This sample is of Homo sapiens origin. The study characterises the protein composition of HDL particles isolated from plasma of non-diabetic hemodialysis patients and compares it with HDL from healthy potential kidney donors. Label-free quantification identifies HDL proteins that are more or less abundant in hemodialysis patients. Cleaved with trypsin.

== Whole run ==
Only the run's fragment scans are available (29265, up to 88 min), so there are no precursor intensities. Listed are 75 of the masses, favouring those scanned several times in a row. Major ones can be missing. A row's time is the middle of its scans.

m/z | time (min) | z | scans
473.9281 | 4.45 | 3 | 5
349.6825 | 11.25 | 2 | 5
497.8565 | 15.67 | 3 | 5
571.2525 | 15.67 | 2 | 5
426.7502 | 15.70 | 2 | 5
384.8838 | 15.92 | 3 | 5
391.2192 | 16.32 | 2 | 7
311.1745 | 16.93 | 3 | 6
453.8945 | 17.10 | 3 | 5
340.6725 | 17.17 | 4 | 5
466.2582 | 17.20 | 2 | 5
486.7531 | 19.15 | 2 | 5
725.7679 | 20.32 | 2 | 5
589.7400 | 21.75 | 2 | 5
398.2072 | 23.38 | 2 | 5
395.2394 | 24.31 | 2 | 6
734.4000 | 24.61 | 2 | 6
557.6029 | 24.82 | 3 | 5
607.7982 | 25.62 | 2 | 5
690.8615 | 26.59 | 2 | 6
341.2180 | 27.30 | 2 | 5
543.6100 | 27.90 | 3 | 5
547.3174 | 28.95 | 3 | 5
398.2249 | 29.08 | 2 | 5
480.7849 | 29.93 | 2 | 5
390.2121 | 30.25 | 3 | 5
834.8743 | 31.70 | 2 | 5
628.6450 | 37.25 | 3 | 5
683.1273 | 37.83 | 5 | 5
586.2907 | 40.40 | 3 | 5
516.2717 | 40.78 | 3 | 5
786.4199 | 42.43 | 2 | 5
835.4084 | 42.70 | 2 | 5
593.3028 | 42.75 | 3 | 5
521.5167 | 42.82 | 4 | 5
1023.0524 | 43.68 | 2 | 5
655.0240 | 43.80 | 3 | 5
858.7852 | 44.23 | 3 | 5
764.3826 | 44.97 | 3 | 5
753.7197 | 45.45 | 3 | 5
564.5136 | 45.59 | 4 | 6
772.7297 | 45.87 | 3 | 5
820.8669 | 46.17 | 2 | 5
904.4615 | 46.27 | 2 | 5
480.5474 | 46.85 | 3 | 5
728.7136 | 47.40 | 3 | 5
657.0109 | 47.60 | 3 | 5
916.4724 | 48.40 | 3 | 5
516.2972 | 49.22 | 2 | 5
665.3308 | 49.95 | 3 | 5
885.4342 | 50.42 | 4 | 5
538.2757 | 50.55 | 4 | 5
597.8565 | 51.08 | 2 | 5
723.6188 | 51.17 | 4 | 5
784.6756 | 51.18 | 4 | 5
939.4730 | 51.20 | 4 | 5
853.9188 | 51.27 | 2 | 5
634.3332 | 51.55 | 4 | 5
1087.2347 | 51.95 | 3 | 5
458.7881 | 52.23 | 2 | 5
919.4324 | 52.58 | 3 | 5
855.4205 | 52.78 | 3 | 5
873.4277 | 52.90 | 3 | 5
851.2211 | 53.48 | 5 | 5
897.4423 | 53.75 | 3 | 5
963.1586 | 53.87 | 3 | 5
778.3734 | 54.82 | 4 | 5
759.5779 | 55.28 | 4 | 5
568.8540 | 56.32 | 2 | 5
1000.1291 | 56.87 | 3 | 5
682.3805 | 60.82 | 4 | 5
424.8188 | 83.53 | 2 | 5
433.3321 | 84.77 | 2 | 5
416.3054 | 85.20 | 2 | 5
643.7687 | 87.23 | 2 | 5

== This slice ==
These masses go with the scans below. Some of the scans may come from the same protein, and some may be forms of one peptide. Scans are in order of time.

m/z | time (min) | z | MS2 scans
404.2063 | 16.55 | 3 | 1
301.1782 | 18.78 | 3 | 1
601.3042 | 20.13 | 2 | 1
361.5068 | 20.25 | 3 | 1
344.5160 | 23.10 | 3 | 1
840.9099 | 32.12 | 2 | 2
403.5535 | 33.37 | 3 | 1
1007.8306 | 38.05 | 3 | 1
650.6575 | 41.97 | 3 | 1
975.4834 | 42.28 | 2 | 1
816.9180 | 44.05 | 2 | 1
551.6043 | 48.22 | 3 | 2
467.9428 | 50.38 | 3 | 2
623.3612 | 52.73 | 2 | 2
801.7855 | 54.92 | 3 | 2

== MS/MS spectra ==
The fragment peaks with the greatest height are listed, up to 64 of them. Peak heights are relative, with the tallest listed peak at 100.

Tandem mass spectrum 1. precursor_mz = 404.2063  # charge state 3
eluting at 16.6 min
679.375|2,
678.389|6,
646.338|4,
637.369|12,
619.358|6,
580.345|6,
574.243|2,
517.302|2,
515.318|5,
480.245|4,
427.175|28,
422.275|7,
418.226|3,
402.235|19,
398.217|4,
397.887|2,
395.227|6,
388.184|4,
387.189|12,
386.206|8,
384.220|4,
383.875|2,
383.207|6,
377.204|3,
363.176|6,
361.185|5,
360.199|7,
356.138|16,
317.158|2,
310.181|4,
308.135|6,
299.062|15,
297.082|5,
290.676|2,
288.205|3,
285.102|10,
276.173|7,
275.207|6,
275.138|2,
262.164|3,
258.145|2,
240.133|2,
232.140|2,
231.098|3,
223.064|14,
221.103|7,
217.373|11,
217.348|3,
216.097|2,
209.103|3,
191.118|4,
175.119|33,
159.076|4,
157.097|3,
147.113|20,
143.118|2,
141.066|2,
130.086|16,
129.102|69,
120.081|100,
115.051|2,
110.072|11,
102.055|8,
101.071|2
Top candidate: M(ox)HAAFGGTFKK (confident)
From: Phospholipid transfer protein (PLTP, P55058)
Labelled peaks:
- 147.113: y_1+
- 275.207: y_2+
- 422.275: y_3+
- 262.164: y_4++
- 580.345: y_5+
- 290.676: y_5++
- 637.369: y_6+
- 285.102: b_2+
- 356.138: b_3+
- 427.175: b_4+
- 574.243: b_5+
- 129.102: y_1-H2O+
- 130.086: y_1-NH3+
- 619.358: y_6-H2O+
- 310.181: y_6-H2O++
- 221.103: b_2-CH4SO+
- 363.176: b_4-CH4SO+
- 115.051: int GG
- 141.066: int GT-H2O
- 159.076: int GT
- 209.103: int HA
- 216.097: int GGT
- 110.072: imm. H
- 120.081: imm. F

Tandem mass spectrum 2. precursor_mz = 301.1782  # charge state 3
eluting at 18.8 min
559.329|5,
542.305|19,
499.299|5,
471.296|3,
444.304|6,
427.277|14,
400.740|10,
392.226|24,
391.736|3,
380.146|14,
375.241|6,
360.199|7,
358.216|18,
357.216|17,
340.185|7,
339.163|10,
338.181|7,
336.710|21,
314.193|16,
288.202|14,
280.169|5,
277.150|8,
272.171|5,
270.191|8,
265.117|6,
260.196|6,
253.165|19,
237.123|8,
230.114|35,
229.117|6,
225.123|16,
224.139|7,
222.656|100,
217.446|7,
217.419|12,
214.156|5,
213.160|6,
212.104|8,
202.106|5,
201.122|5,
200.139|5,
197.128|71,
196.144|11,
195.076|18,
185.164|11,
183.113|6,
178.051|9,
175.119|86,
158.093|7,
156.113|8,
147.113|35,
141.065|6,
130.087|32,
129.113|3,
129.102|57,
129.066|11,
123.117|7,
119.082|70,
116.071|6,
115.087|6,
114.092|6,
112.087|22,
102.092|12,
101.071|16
Top candidate: TQLDLRR (confident)
From: Phospholipid transfer protein (PLTP, P55058)
Labelled peaks:
- 175.119: y_1+
- 444.304: y_3+
- 222.656: y_3++
- 559.329: y_4+
- 280.169: y_4++
- 336.710: y_5++
- 400.740: y_6++
- 230.114: b_2+
- 158.093: y_1-NH3+
- 314.193: y_2-NH3+
- 427.277: y_3-NH3+
- 542.305: y_4-NH3+
- 391.736: y_6-H2O++
- 392.226: y_6-NH3++
- 212.104: b_2-H2O+
- 101.071: imm. Q
- 112.087: imm. R-NH3
- 129.113: imm. R

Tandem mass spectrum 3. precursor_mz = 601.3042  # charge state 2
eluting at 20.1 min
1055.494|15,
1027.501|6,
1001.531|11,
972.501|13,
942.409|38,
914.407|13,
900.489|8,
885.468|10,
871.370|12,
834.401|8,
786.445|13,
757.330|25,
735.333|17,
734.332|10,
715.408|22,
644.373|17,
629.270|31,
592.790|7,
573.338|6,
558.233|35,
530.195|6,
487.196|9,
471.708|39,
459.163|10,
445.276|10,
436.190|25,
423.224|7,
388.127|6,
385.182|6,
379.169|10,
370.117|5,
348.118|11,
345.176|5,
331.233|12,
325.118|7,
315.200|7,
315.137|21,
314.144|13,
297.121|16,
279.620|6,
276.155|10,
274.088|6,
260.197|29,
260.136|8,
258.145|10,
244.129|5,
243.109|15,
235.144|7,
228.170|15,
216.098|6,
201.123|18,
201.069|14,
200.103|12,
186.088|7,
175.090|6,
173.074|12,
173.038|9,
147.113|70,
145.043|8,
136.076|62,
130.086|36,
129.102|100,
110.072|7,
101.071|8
Top candidate: no peptide assigned

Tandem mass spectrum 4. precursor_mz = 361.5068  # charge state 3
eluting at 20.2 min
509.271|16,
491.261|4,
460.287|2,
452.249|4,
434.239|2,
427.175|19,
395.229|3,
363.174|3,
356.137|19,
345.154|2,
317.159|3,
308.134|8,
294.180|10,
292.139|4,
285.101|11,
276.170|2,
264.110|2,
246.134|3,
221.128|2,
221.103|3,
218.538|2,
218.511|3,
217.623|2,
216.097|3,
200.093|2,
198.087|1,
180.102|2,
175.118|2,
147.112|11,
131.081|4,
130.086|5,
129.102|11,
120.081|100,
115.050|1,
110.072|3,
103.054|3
Compared with scan 1, this peptide measures about 128.10 Da lighter. Recurring here: that scan's b_2+, b_3+, b_4+ and y_1+. Shifted by that mass: scan 1's y_3+ to 294.180 (y_2+ here), y_5+ to 452.249 (y_4+ here), y_6+ to 509.271 (y_5+ here).
Top candidate: M(ox)HAAFGGTFK (confident)
From: Phospholipid transfer protein (PLTP, P55058)
Labelled peaks:
- 147.112: y_1+
- 294.180: y_2+
- 395.229: y_3+
- 452.249: y_4+
- 509.271: y_5+
- 285.101: b_2+
- 356.137: b_3+
- 427.175: b_4+
- 129.102: y_1-H2O+
- 130.086: y_1-NH3+
- 276.170: y_2-H2O+
- 434.239: y_4-H2O+
- 217.623: y_4-H2O++
- 491.261: y_5-H2O+
- 246.134: y_5-H2O++
- 221.103: b_2-CH4SO+
- 292.139: b_3-CH4SO+
- 363.174: b_4-CH4SO+
- 115.050: int GG
- 198.087: int GGT-H2O
- 216.097: int GGT
- 110.072: imm. H
- 120.081: imm. F

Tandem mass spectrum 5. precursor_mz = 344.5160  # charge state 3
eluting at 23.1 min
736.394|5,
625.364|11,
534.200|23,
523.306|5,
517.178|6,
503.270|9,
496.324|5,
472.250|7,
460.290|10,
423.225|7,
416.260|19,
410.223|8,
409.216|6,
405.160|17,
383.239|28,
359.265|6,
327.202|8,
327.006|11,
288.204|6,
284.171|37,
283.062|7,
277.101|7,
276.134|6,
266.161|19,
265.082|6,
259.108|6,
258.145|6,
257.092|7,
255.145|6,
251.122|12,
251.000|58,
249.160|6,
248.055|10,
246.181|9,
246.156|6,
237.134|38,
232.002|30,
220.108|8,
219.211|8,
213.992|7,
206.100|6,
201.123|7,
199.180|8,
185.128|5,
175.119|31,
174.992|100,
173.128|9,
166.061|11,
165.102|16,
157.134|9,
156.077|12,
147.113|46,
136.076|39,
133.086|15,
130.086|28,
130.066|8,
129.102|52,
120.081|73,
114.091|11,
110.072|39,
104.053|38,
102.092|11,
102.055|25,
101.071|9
Top candidate: MFQEIVHK (confident)
From: Beta-Ala-His dipeptidase (CNDP1, Q96KN2)
Labelled peaks:
- 147.113: y_1+
- 284.171: y_2+
- 383.239: y_3+
- 496.324: y_4+
- 625.364: y_5+
- 129.102: y_1-H2O+
- 130.086: y_1-NH3+
- 266.161: y_2-H2O+
- 736.394: y_6-NH3+
- 251.122: a_2+
- 101.071: imm. Q
- 102.055: imm. E
- 104.053: imm. M
- 110.072: imm. H
- 120.081: imm. F

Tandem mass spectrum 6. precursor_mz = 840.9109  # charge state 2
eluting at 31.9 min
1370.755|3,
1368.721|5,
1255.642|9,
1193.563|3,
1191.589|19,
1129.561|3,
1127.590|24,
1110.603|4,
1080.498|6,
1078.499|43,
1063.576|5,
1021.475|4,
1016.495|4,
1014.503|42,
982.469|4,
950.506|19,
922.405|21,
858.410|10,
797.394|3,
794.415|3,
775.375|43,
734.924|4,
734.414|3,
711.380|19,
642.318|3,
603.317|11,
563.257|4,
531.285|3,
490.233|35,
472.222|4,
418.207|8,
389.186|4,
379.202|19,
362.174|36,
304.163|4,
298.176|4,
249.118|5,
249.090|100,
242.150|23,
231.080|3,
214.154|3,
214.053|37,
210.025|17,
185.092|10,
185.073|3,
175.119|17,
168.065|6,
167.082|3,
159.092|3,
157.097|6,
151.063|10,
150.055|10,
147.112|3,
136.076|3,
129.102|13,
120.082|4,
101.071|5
Top candidate: TM(ox)LQIGVM(diox)PMLNER (possible); else TM(ox)LQIGVMPM(diox)LNER (unlikely)
The site of the modification is ambiguous.
From: Phospholipid transfer protein (PLTP, P55058)
Labelled peaks, taking the likeliest candidate:
- 175.119: y_1+
- 304.163: y_2+
- 418.207: y_3+
- 531.285: y_4+
- 922.405: y_7+
- 1021.475: y_8+
- 1078.499: y_9+
- 1191.589: y_10+
- 249.090: b_2+
- 362.174: b_3+
- 490.233: b_4+
- 603.317: b_5+
- 185.092: b_2-CH4SO+
- 231.080: b_2-H2O+
- 298.176: b_3-CH4SO+
- 472.222: b_4-H2O+
- 642.318: b_6-H2O+
- 129.102: int GV-CO
- 157.097: int GV
- 214.154: int LQ-CO
- 242.150: int LQ
- 389.186: int M(ox)LQ
- 101.071: imm. Q

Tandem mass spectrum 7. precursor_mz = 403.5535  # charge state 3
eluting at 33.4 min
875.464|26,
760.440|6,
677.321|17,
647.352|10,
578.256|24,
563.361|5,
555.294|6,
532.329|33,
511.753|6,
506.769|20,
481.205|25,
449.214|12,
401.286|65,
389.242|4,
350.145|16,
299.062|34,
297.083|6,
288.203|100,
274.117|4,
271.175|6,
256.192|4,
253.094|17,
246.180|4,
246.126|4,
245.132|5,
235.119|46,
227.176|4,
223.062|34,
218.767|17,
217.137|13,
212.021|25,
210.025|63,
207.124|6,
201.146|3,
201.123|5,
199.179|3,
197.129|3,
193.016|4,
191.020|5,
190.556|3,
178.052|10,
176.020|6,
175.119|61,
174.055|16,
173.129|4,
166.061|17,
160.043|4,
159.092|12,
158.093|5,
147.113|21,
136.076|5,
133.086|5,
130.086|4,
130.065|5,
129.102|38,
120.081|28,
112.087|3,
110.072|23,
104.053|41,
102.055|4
Top candidate: VPHDLDMLLR (confident)
From: Phospholipid transfer protein (PLTP, P55058)
Labelled peaks:
- 175.119: y_1+
- 288.203: y_2+
- 401.286: y_3+
- 201.146: y_3++
- 532.329: y_4+
- 647.352: y_5+
- 760.440: y_6+
- 875.464: y_7+
- 506.769: y_8++
- 555.294: y_9++
- 197.129: b_2+
- 449.214: b_4+
- 677.321: b_6+
- 158.093: y_1-NH3+
- 271.175: y_2-NH3+
- 199.179: int LL-CO
- 207.124: int PH-CO
- 217.137: int ML-CO
- 227.176: int LL
- 235.119: int PH
- 245.132: int ML
- 253.094: int HD
- 350.145: int PHD
- 481.205: int HDLD
- 578.256: int PHDLD
- 104.053: imm. M
- 110.072: imm. H
- 112.087: imm. R-NH3

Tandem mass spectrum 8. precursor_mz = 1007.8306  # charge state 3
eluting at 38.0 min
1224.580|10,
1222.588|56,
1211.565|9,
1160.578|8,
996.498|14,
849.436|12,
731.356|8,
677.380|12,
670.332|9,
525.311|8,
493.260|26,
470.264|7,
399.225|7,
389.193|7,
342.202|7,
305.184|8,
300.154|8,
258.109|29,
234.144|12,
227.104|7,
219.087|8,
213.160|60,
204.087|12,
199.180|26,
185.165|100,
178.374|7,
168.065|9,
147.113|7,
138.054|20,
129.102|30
Top candidate: VLGEAMTGISQNAKN(deam)GNLPEFGDAISTASK (possible); else VLGEAMTGISQN(deam)AKNGNLPEFGDAISTASK (unlikely); else VLGEAMTGISQNAKNGN(deam)LPEFGDAISTASK (unlikely)
From: Talin-1 (TLN1, Q9Y490)
Labelled peaks, taking the likeliest candidate:
- 147.113: y_1+
- 234.144: y_2+
- 305.184: y_3+
- 493.260: y_5+
- 677.380: y_7+
- 849.436: y_9+
- 996.498: y_10+
- 1222.588: y_12+
- 1160.578: y_23++
- 213.160: b_2+
- 399.225: b_4+
- 470.264: b_5+
- 129.102: y_1-H2O+
- 185.165: a_2+
- 227.104: int PE
- 258.109: int GEA
- 300.154: int LGE

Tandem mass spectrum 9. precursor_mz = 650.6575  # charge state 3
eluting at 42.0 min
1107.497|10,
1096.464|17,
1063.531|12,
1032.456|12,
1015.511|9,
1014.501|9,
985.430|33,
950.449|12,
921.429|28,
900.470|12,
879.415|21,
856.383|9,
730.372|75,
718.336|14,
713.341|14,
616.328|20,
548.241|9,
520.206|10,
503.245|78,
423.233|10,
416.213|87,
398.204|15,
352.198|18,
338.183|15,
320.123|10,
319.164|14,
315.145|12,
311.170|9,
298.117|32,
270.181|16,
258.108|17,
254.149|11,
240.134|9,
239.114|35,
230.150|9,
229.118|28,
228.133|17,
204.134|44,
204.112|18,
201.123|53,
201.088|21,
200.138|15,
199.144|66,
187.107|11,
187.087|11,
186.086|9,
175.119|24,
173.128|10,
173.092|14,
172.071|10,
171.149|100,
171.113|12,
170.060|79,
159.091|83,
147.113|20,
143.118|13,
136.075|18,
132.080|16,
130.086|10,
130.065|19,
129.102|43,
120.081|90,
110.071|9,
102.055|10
Top candidate: VVAEGFDFANGINISPDGK (confident)
From: Serum paraoxonase/arylesterase 1 (PON1, P27169)
Labelled peaks:
- 147.113: y_1+
- 204.134: y_2+
- 319.164: y_3+
- 416.213: y_4+
- 503.245: y_5+
- 616.328: y_6+
- 730.372: y_7+
- 900.470: y_9+
- 199.144: b_2+
- 270.181: b_3+
- 718.336: b_7+
- 129.102: y_1-H2O+
- 130.086: y_1-NH3+
- 187.107: y_2-NH3+
- 398.204: y_4-H2O+
- 713.341: y_7-NH3+
- 171.149: a_2+
- 143.118: int VA-CO
- 171.113: int VA
- 172.071: int NG
- 173.092: int AE-CO
- 173.128: int IS-CO
- 186.086: int AN
- 200.138: int IN-CO
- 201.088: int AE
- 201.123: int IS
- 228.133: int IN
- 258.108: int AEG
- 320.123: int GFD
- 102.055: imm. E
- 120.081: imm. F

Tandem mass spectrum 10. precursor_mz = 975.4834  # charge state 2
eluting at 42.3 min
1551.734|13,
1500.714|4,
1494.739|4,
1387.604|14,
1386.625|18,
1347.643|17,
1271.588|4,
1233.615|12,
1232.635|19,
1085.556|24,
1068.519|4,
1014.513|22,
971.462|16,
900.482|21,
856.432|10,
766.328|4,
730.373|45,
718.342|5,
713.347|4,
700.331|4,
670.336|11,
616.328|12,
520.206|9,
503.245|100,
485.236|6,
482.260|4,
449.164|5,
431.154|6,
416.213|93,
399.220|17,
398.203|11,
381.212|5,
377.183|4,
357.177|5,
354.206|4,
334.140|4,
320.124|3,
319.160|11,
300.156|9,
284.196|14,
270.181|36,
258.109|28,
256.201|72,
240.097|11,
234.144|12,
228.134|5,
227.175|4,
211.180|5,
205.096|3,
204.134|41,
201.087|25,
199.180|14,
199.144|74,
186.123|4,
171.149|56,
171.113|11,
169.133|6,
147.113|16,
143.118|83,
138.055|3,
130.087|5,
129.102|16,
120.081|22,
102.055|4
The same neutral mass as scan 9, in a different charge state and at about the same time. Shared peaks include scan 9's y_1+, y_2+, y_3+, y_4+, y_5+, y_6+, y_7+ and y_9+.
Top candidate: VVAEGFDFANGINISPDGK (confident)
From: Serum paraoxonase/arylesterase 1 (PON1, P27169)
Labelled peaks:
- 147.113: y_1+
- 204.134: y_2+
- 319.160: y_3+
- 416.213: y_4+
- 503.245: y_5+
- 616.328: y_6+
- 730.373: y_7+
- 900.482: y_9+
- 1014.513: y_10+
- 1085.556: y_11+
- 1232.635: y_12+
- 1347.643: y_13+
- 1494.739: y_14+
- 1551.734: y_15+
- 199.144: b_2+
- 270.181: b_3+
- 399.220: b_4+
- 718.342: b_7+
- 129.102: y_1-H2O+
- 130.087: y_1-NH3+
- 186.123: y_2-H2O+
- 398.203: y_4-H2O+
- 485.236: y_5-H2O+
- 713.347: y_7-NH3+
- 1068.519: y_11-NH3+
- 381.212: b_4-H2O+
- 700.331: b_7-H2O+
- 171.149: a_2+
- 143.118: int VA-CO
- 171.113: int VA
- 201.087: int AE
- 205.096: int GF
- 228.134: int IN
- 240.097: int AEG-H2O
- 258.109: int AEG
- 300.156: int VAE
- 320.124: int GFD
- 334.140: int EGF
- 357.177: int VAEG
- 449.164: int EGFD
- 102.055: imm. E
- 120.081: imm. F

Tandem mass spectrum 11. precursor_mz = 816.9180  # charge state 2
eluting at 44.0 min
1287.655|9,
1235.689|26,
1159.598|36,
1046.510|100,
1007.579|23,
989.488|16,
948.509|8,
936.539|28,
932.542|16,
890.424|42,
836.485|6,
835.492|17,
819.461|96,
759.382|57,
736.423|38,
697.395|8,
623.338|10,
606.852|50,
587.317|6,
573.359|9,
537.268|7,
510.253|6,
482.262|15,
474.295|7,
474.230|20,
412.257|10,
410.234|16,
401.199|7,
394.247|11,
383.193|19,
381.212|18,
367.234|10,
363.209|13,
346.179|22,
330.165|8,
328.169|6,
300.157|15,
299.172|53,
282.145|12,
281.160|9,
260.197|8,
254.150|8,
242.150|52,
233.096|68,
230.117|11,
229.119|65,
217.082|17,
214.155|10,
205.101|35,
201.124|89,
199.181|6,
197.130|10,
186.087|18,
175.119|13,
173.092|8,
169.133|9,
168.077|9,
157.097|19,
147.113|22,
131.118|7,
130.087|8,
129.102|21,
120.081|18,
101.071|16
Top candidate: TMLQIGVMPMLNER (confident)
From: Phospholipid transfer protein (PLTP, P55058)
Labelled peaks:
- 175.119: y_1+
- 759.382: y_6+
- 890.424: y_7+
- 989.488: y_8+
- 1046.510: y_9+
- 1159.598: y_10+
- 1287.655: y_11+
- 233.096: b_2+
- 346.179: b_3+
- 587.317: b_5+
- 328.169: b_3-H2O+
- 205.101: a_2+
- 299.172: int QIG
- 412.257: int LQIG
- 101.071: imm. Q

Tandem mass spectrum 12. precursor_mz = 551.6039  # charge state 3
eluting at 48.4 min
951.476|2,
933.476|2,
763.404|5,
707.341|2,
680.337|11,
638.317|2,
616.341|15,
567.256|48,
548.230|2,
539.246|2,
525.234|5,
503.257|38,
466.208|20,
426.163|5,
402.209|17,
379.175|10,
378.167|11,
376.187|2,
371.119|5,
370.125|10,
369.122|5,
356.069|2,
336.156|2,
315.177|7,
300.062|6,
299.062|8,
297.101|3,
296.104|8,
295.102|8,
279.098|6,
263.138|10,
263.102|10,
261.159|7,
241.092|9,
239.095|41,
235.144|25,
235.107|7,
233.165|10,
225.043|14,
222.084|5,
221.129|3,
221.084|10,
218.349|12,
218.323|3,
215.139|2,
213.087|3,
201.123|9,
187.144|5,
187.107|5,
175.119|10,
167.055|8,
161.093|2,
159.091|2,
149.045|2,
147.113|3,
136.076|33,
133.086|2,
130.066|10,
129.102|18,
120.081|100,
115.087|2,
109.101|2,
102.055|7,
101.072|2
Top candidate: VYDFLSTFITSGM(ox)R (confident)
From: Phospholipid transfer protein (PLTP, P55058)
Labelled peaks:
- 175.119: y_1+
- 379.175: y_3+
- 466.208: y_4+
- 567.256: y_5+
- 680.337: y_6+
- 263.138: b_2+
- 378.167: b_3+
- 525.234: b_4+
- 638.317: b_5+
- 315.177: y_3-CH4SO+
- 402.209: y_4-CH4SO+
- 503.257: y_5-CH4SO+
- 616.341: y_6-CH4SO+
- 763.404: y_7-CH4SO+
- 707.341: b_6-H2O+
- 235.144: a_2+
- 187.144: int IT-CO
- 201.123: int LS
- 215.139: int IT
- 233.165: int FL-CO
- 235.107: int DF-CO
- 261.159: int FL
- 263.102: int DF
- 279.098: int YD
- 336.156: int STF
- 376.187: int DFL
- 426.163: int YDF
- 539.246: int YDFL
- 120.081: imm. F
- 136.076: imm. Y

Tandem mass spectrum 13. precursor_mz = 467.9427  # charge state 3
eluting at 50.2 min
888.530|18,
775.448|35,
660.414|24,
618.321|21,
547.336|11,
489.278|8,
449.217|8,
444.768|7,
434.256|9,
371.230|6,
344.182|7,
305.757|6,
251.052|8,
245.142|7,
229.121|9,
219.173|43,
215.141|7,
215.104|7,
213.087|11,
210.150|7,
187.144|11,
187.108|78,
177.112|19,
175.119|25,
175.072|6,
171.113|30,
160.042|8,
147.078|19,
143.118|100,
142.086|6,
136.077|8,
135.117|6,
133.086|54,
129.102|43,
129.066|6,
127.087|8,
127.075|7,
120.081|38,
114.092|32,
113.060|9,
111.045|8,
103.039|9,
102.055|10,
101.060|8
Top candidate: AVETLLDLIMKR (confident)
From: Ras-related protein Rab-27B (RAB27B, O00194)
Labelled peaks:
- 175.119: y_1+
- 434.256: y_3+
- 547.336: y_4+
- 660.414: y_5+
- 775.448: y_6+
- 888.530: y_7+
- 444.768: y_7++
- 171.113: b_2+
- 143.118: a_2+
- 344.182: int ETL
- 102.055: imm. E

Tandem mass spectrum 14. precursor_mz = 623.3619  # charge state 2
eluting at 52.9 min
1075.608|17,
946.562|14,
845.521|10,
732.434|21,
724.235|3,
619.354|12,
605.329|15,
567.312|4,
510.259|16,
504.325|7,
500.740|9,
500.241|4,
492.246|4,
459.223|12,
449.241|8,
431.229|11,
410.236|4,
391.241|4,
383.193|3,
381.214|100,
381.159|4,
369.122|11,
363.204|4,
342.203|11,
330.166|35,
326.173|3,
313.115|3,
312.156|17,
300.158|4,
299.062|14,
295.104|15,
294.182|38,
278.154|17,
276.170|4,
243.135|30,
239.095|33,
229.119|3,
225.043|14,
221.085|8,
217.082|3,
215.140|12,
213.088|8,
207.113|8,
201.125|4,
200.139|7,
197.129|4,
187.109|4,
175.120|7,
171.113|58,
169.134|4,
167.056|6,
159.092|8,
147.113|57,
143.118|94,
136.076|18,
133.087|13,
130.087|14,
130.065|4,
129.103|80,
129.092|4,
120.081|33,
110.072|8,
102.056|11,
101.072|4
Relative to scan 13, this peptide measures about 156.10 Da lighter. Recurring here: scan 13's b_2+. Moved by the same mass: scan 13's y_3+ to 278.154 (y_2+ here), y_4+ to 391.241 (y_3+ here), y_5+ to 504.325 (y_4+ here), y_6+ to 619.354 (y_5+ here), y_7+ to 732.434 (y_6+ here).
Top candidate: AVETLLDLIMK (confident)
From: Ras-related protein Rab-27B (RAB27B, O00194)
Labelled peaks:
- 147.113: y_1+
- 278.154: y_2+
- 391.241: y_3+
- 504.325: y_4+
- 619.354: y_5+
- 732.434: y_6+
- 845.521: y_7+
- 946.562: y_8+
- 1075.608: y_9+
- 171.113: b_2+
- 300.158: b_3+
- 129.103: y_1-H2O+
- 130.087: y_1-NH3+
- 383.193: b_4-H2O+
- 143.118: a_2+
- 312.156: int VET-H2O
- 330.166: int VET
- 342.203: int LLD
- 102.056: imm. E

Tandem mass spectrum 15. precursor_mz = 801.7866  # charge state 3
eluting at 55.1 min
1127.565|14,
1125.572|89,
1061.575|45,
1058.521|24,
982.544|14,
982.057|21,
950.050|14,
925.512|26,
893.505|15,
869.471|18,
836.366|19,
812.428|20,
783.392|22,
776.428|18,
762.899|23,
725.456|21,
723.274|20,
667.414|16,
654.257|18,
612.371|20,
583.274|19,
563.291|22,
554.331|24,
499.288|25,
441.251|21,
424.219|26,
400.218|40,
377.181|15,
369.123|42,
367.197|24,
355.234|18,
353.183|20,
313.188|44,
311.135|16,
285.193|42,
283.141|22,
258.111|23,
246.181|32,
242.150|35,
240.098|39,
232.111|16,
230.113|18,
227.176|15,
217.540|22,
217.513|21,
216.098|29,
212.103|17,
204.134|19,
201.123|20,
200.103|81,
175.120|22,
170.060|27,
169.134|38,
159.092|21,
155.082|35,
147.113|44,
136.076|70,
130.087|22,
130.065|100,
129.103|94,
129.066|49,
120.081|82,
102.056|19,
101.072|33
Top candidate: AGALQLLLVGDKVPHDLDM(ox)LLR (confident)
From: Phospholipid transfer protein (PLTP, P55058)
Labelled peaks:
- 175.120: y_1+
- 776.428: y_6+
- 1125.572: y_9+
- 563.291: y_9++
- 762.899: y_13++
- 812.428: y_14++
- 925.512: y_16++
- 982.057: y_17++
- 129.066: b_2+
- 200.103: b_3+
- 313.188: b_4+
- 441.251: b_5+
- 554.331: b_6+
- 667.414: b_7+
- 1061.575: y_9-CH4SO+
- 424.219: b_5-NH3+
- 101.072: a_2+
- 285.193: a_4+
- 242.150: int GAL
- 355.234: int LQL
- 400.218: int VGDK

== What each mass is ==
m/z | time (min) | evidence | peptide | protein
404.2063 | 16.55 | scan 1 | M(ox)HAAFGGTFKK | PLTP
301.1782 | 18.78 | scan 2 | TQLDLRR | PLTP
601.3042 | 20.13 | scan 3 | no label | -
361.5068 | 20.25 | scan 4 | M(ox)HAAFGGTFK | PLTP
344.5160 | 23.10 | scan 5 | MFQEIVHK | CNDP1
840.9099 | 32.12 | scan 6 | TM(ox)LQIGVM(diox)PMLNER (site uncertain) | PLTP
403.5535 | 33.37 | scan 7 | VPHDLDMLLR | PLTP
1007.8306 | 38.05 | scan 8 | VLGEAMTGISQNAKN(deam)GNLPEFGDAISTASK (uncertain) | TLN1
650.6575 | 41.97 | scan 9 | VVAEGFDFANGINISPDGK | PON1
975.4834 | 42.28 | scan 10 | VVAEGFDFANGINISPDGK | PON1
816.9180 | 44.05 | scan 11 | TMLQIGVMPMLNER | PLTP
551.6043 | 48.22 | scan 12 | VYDFLSTFITSGM(ox)R | PLTP
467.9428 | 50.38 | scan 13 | AVETLLDLIMKR | RAB27B
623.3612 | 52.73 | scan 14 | AVETLLDLIMK | RAB27B
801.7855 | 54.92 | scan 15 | AGALQLLLVGDKVPHDLDM(ox)LLR | PLTP

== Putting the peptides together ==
- Scans 1, 2, 4, 6, 7, 11, 12 and 15: 7 peptides of Phospholipid transfer protein (PLTP, P55058). These scans cover residues 153-177, 283-304, 386-392 and 416-429 of its 493 residues.
- Scans 13 and 14: 2 peptides of Ras-related protein Rab-27B (RAB27B, O00194). These scans cover residues 173-184 of its 218 residues.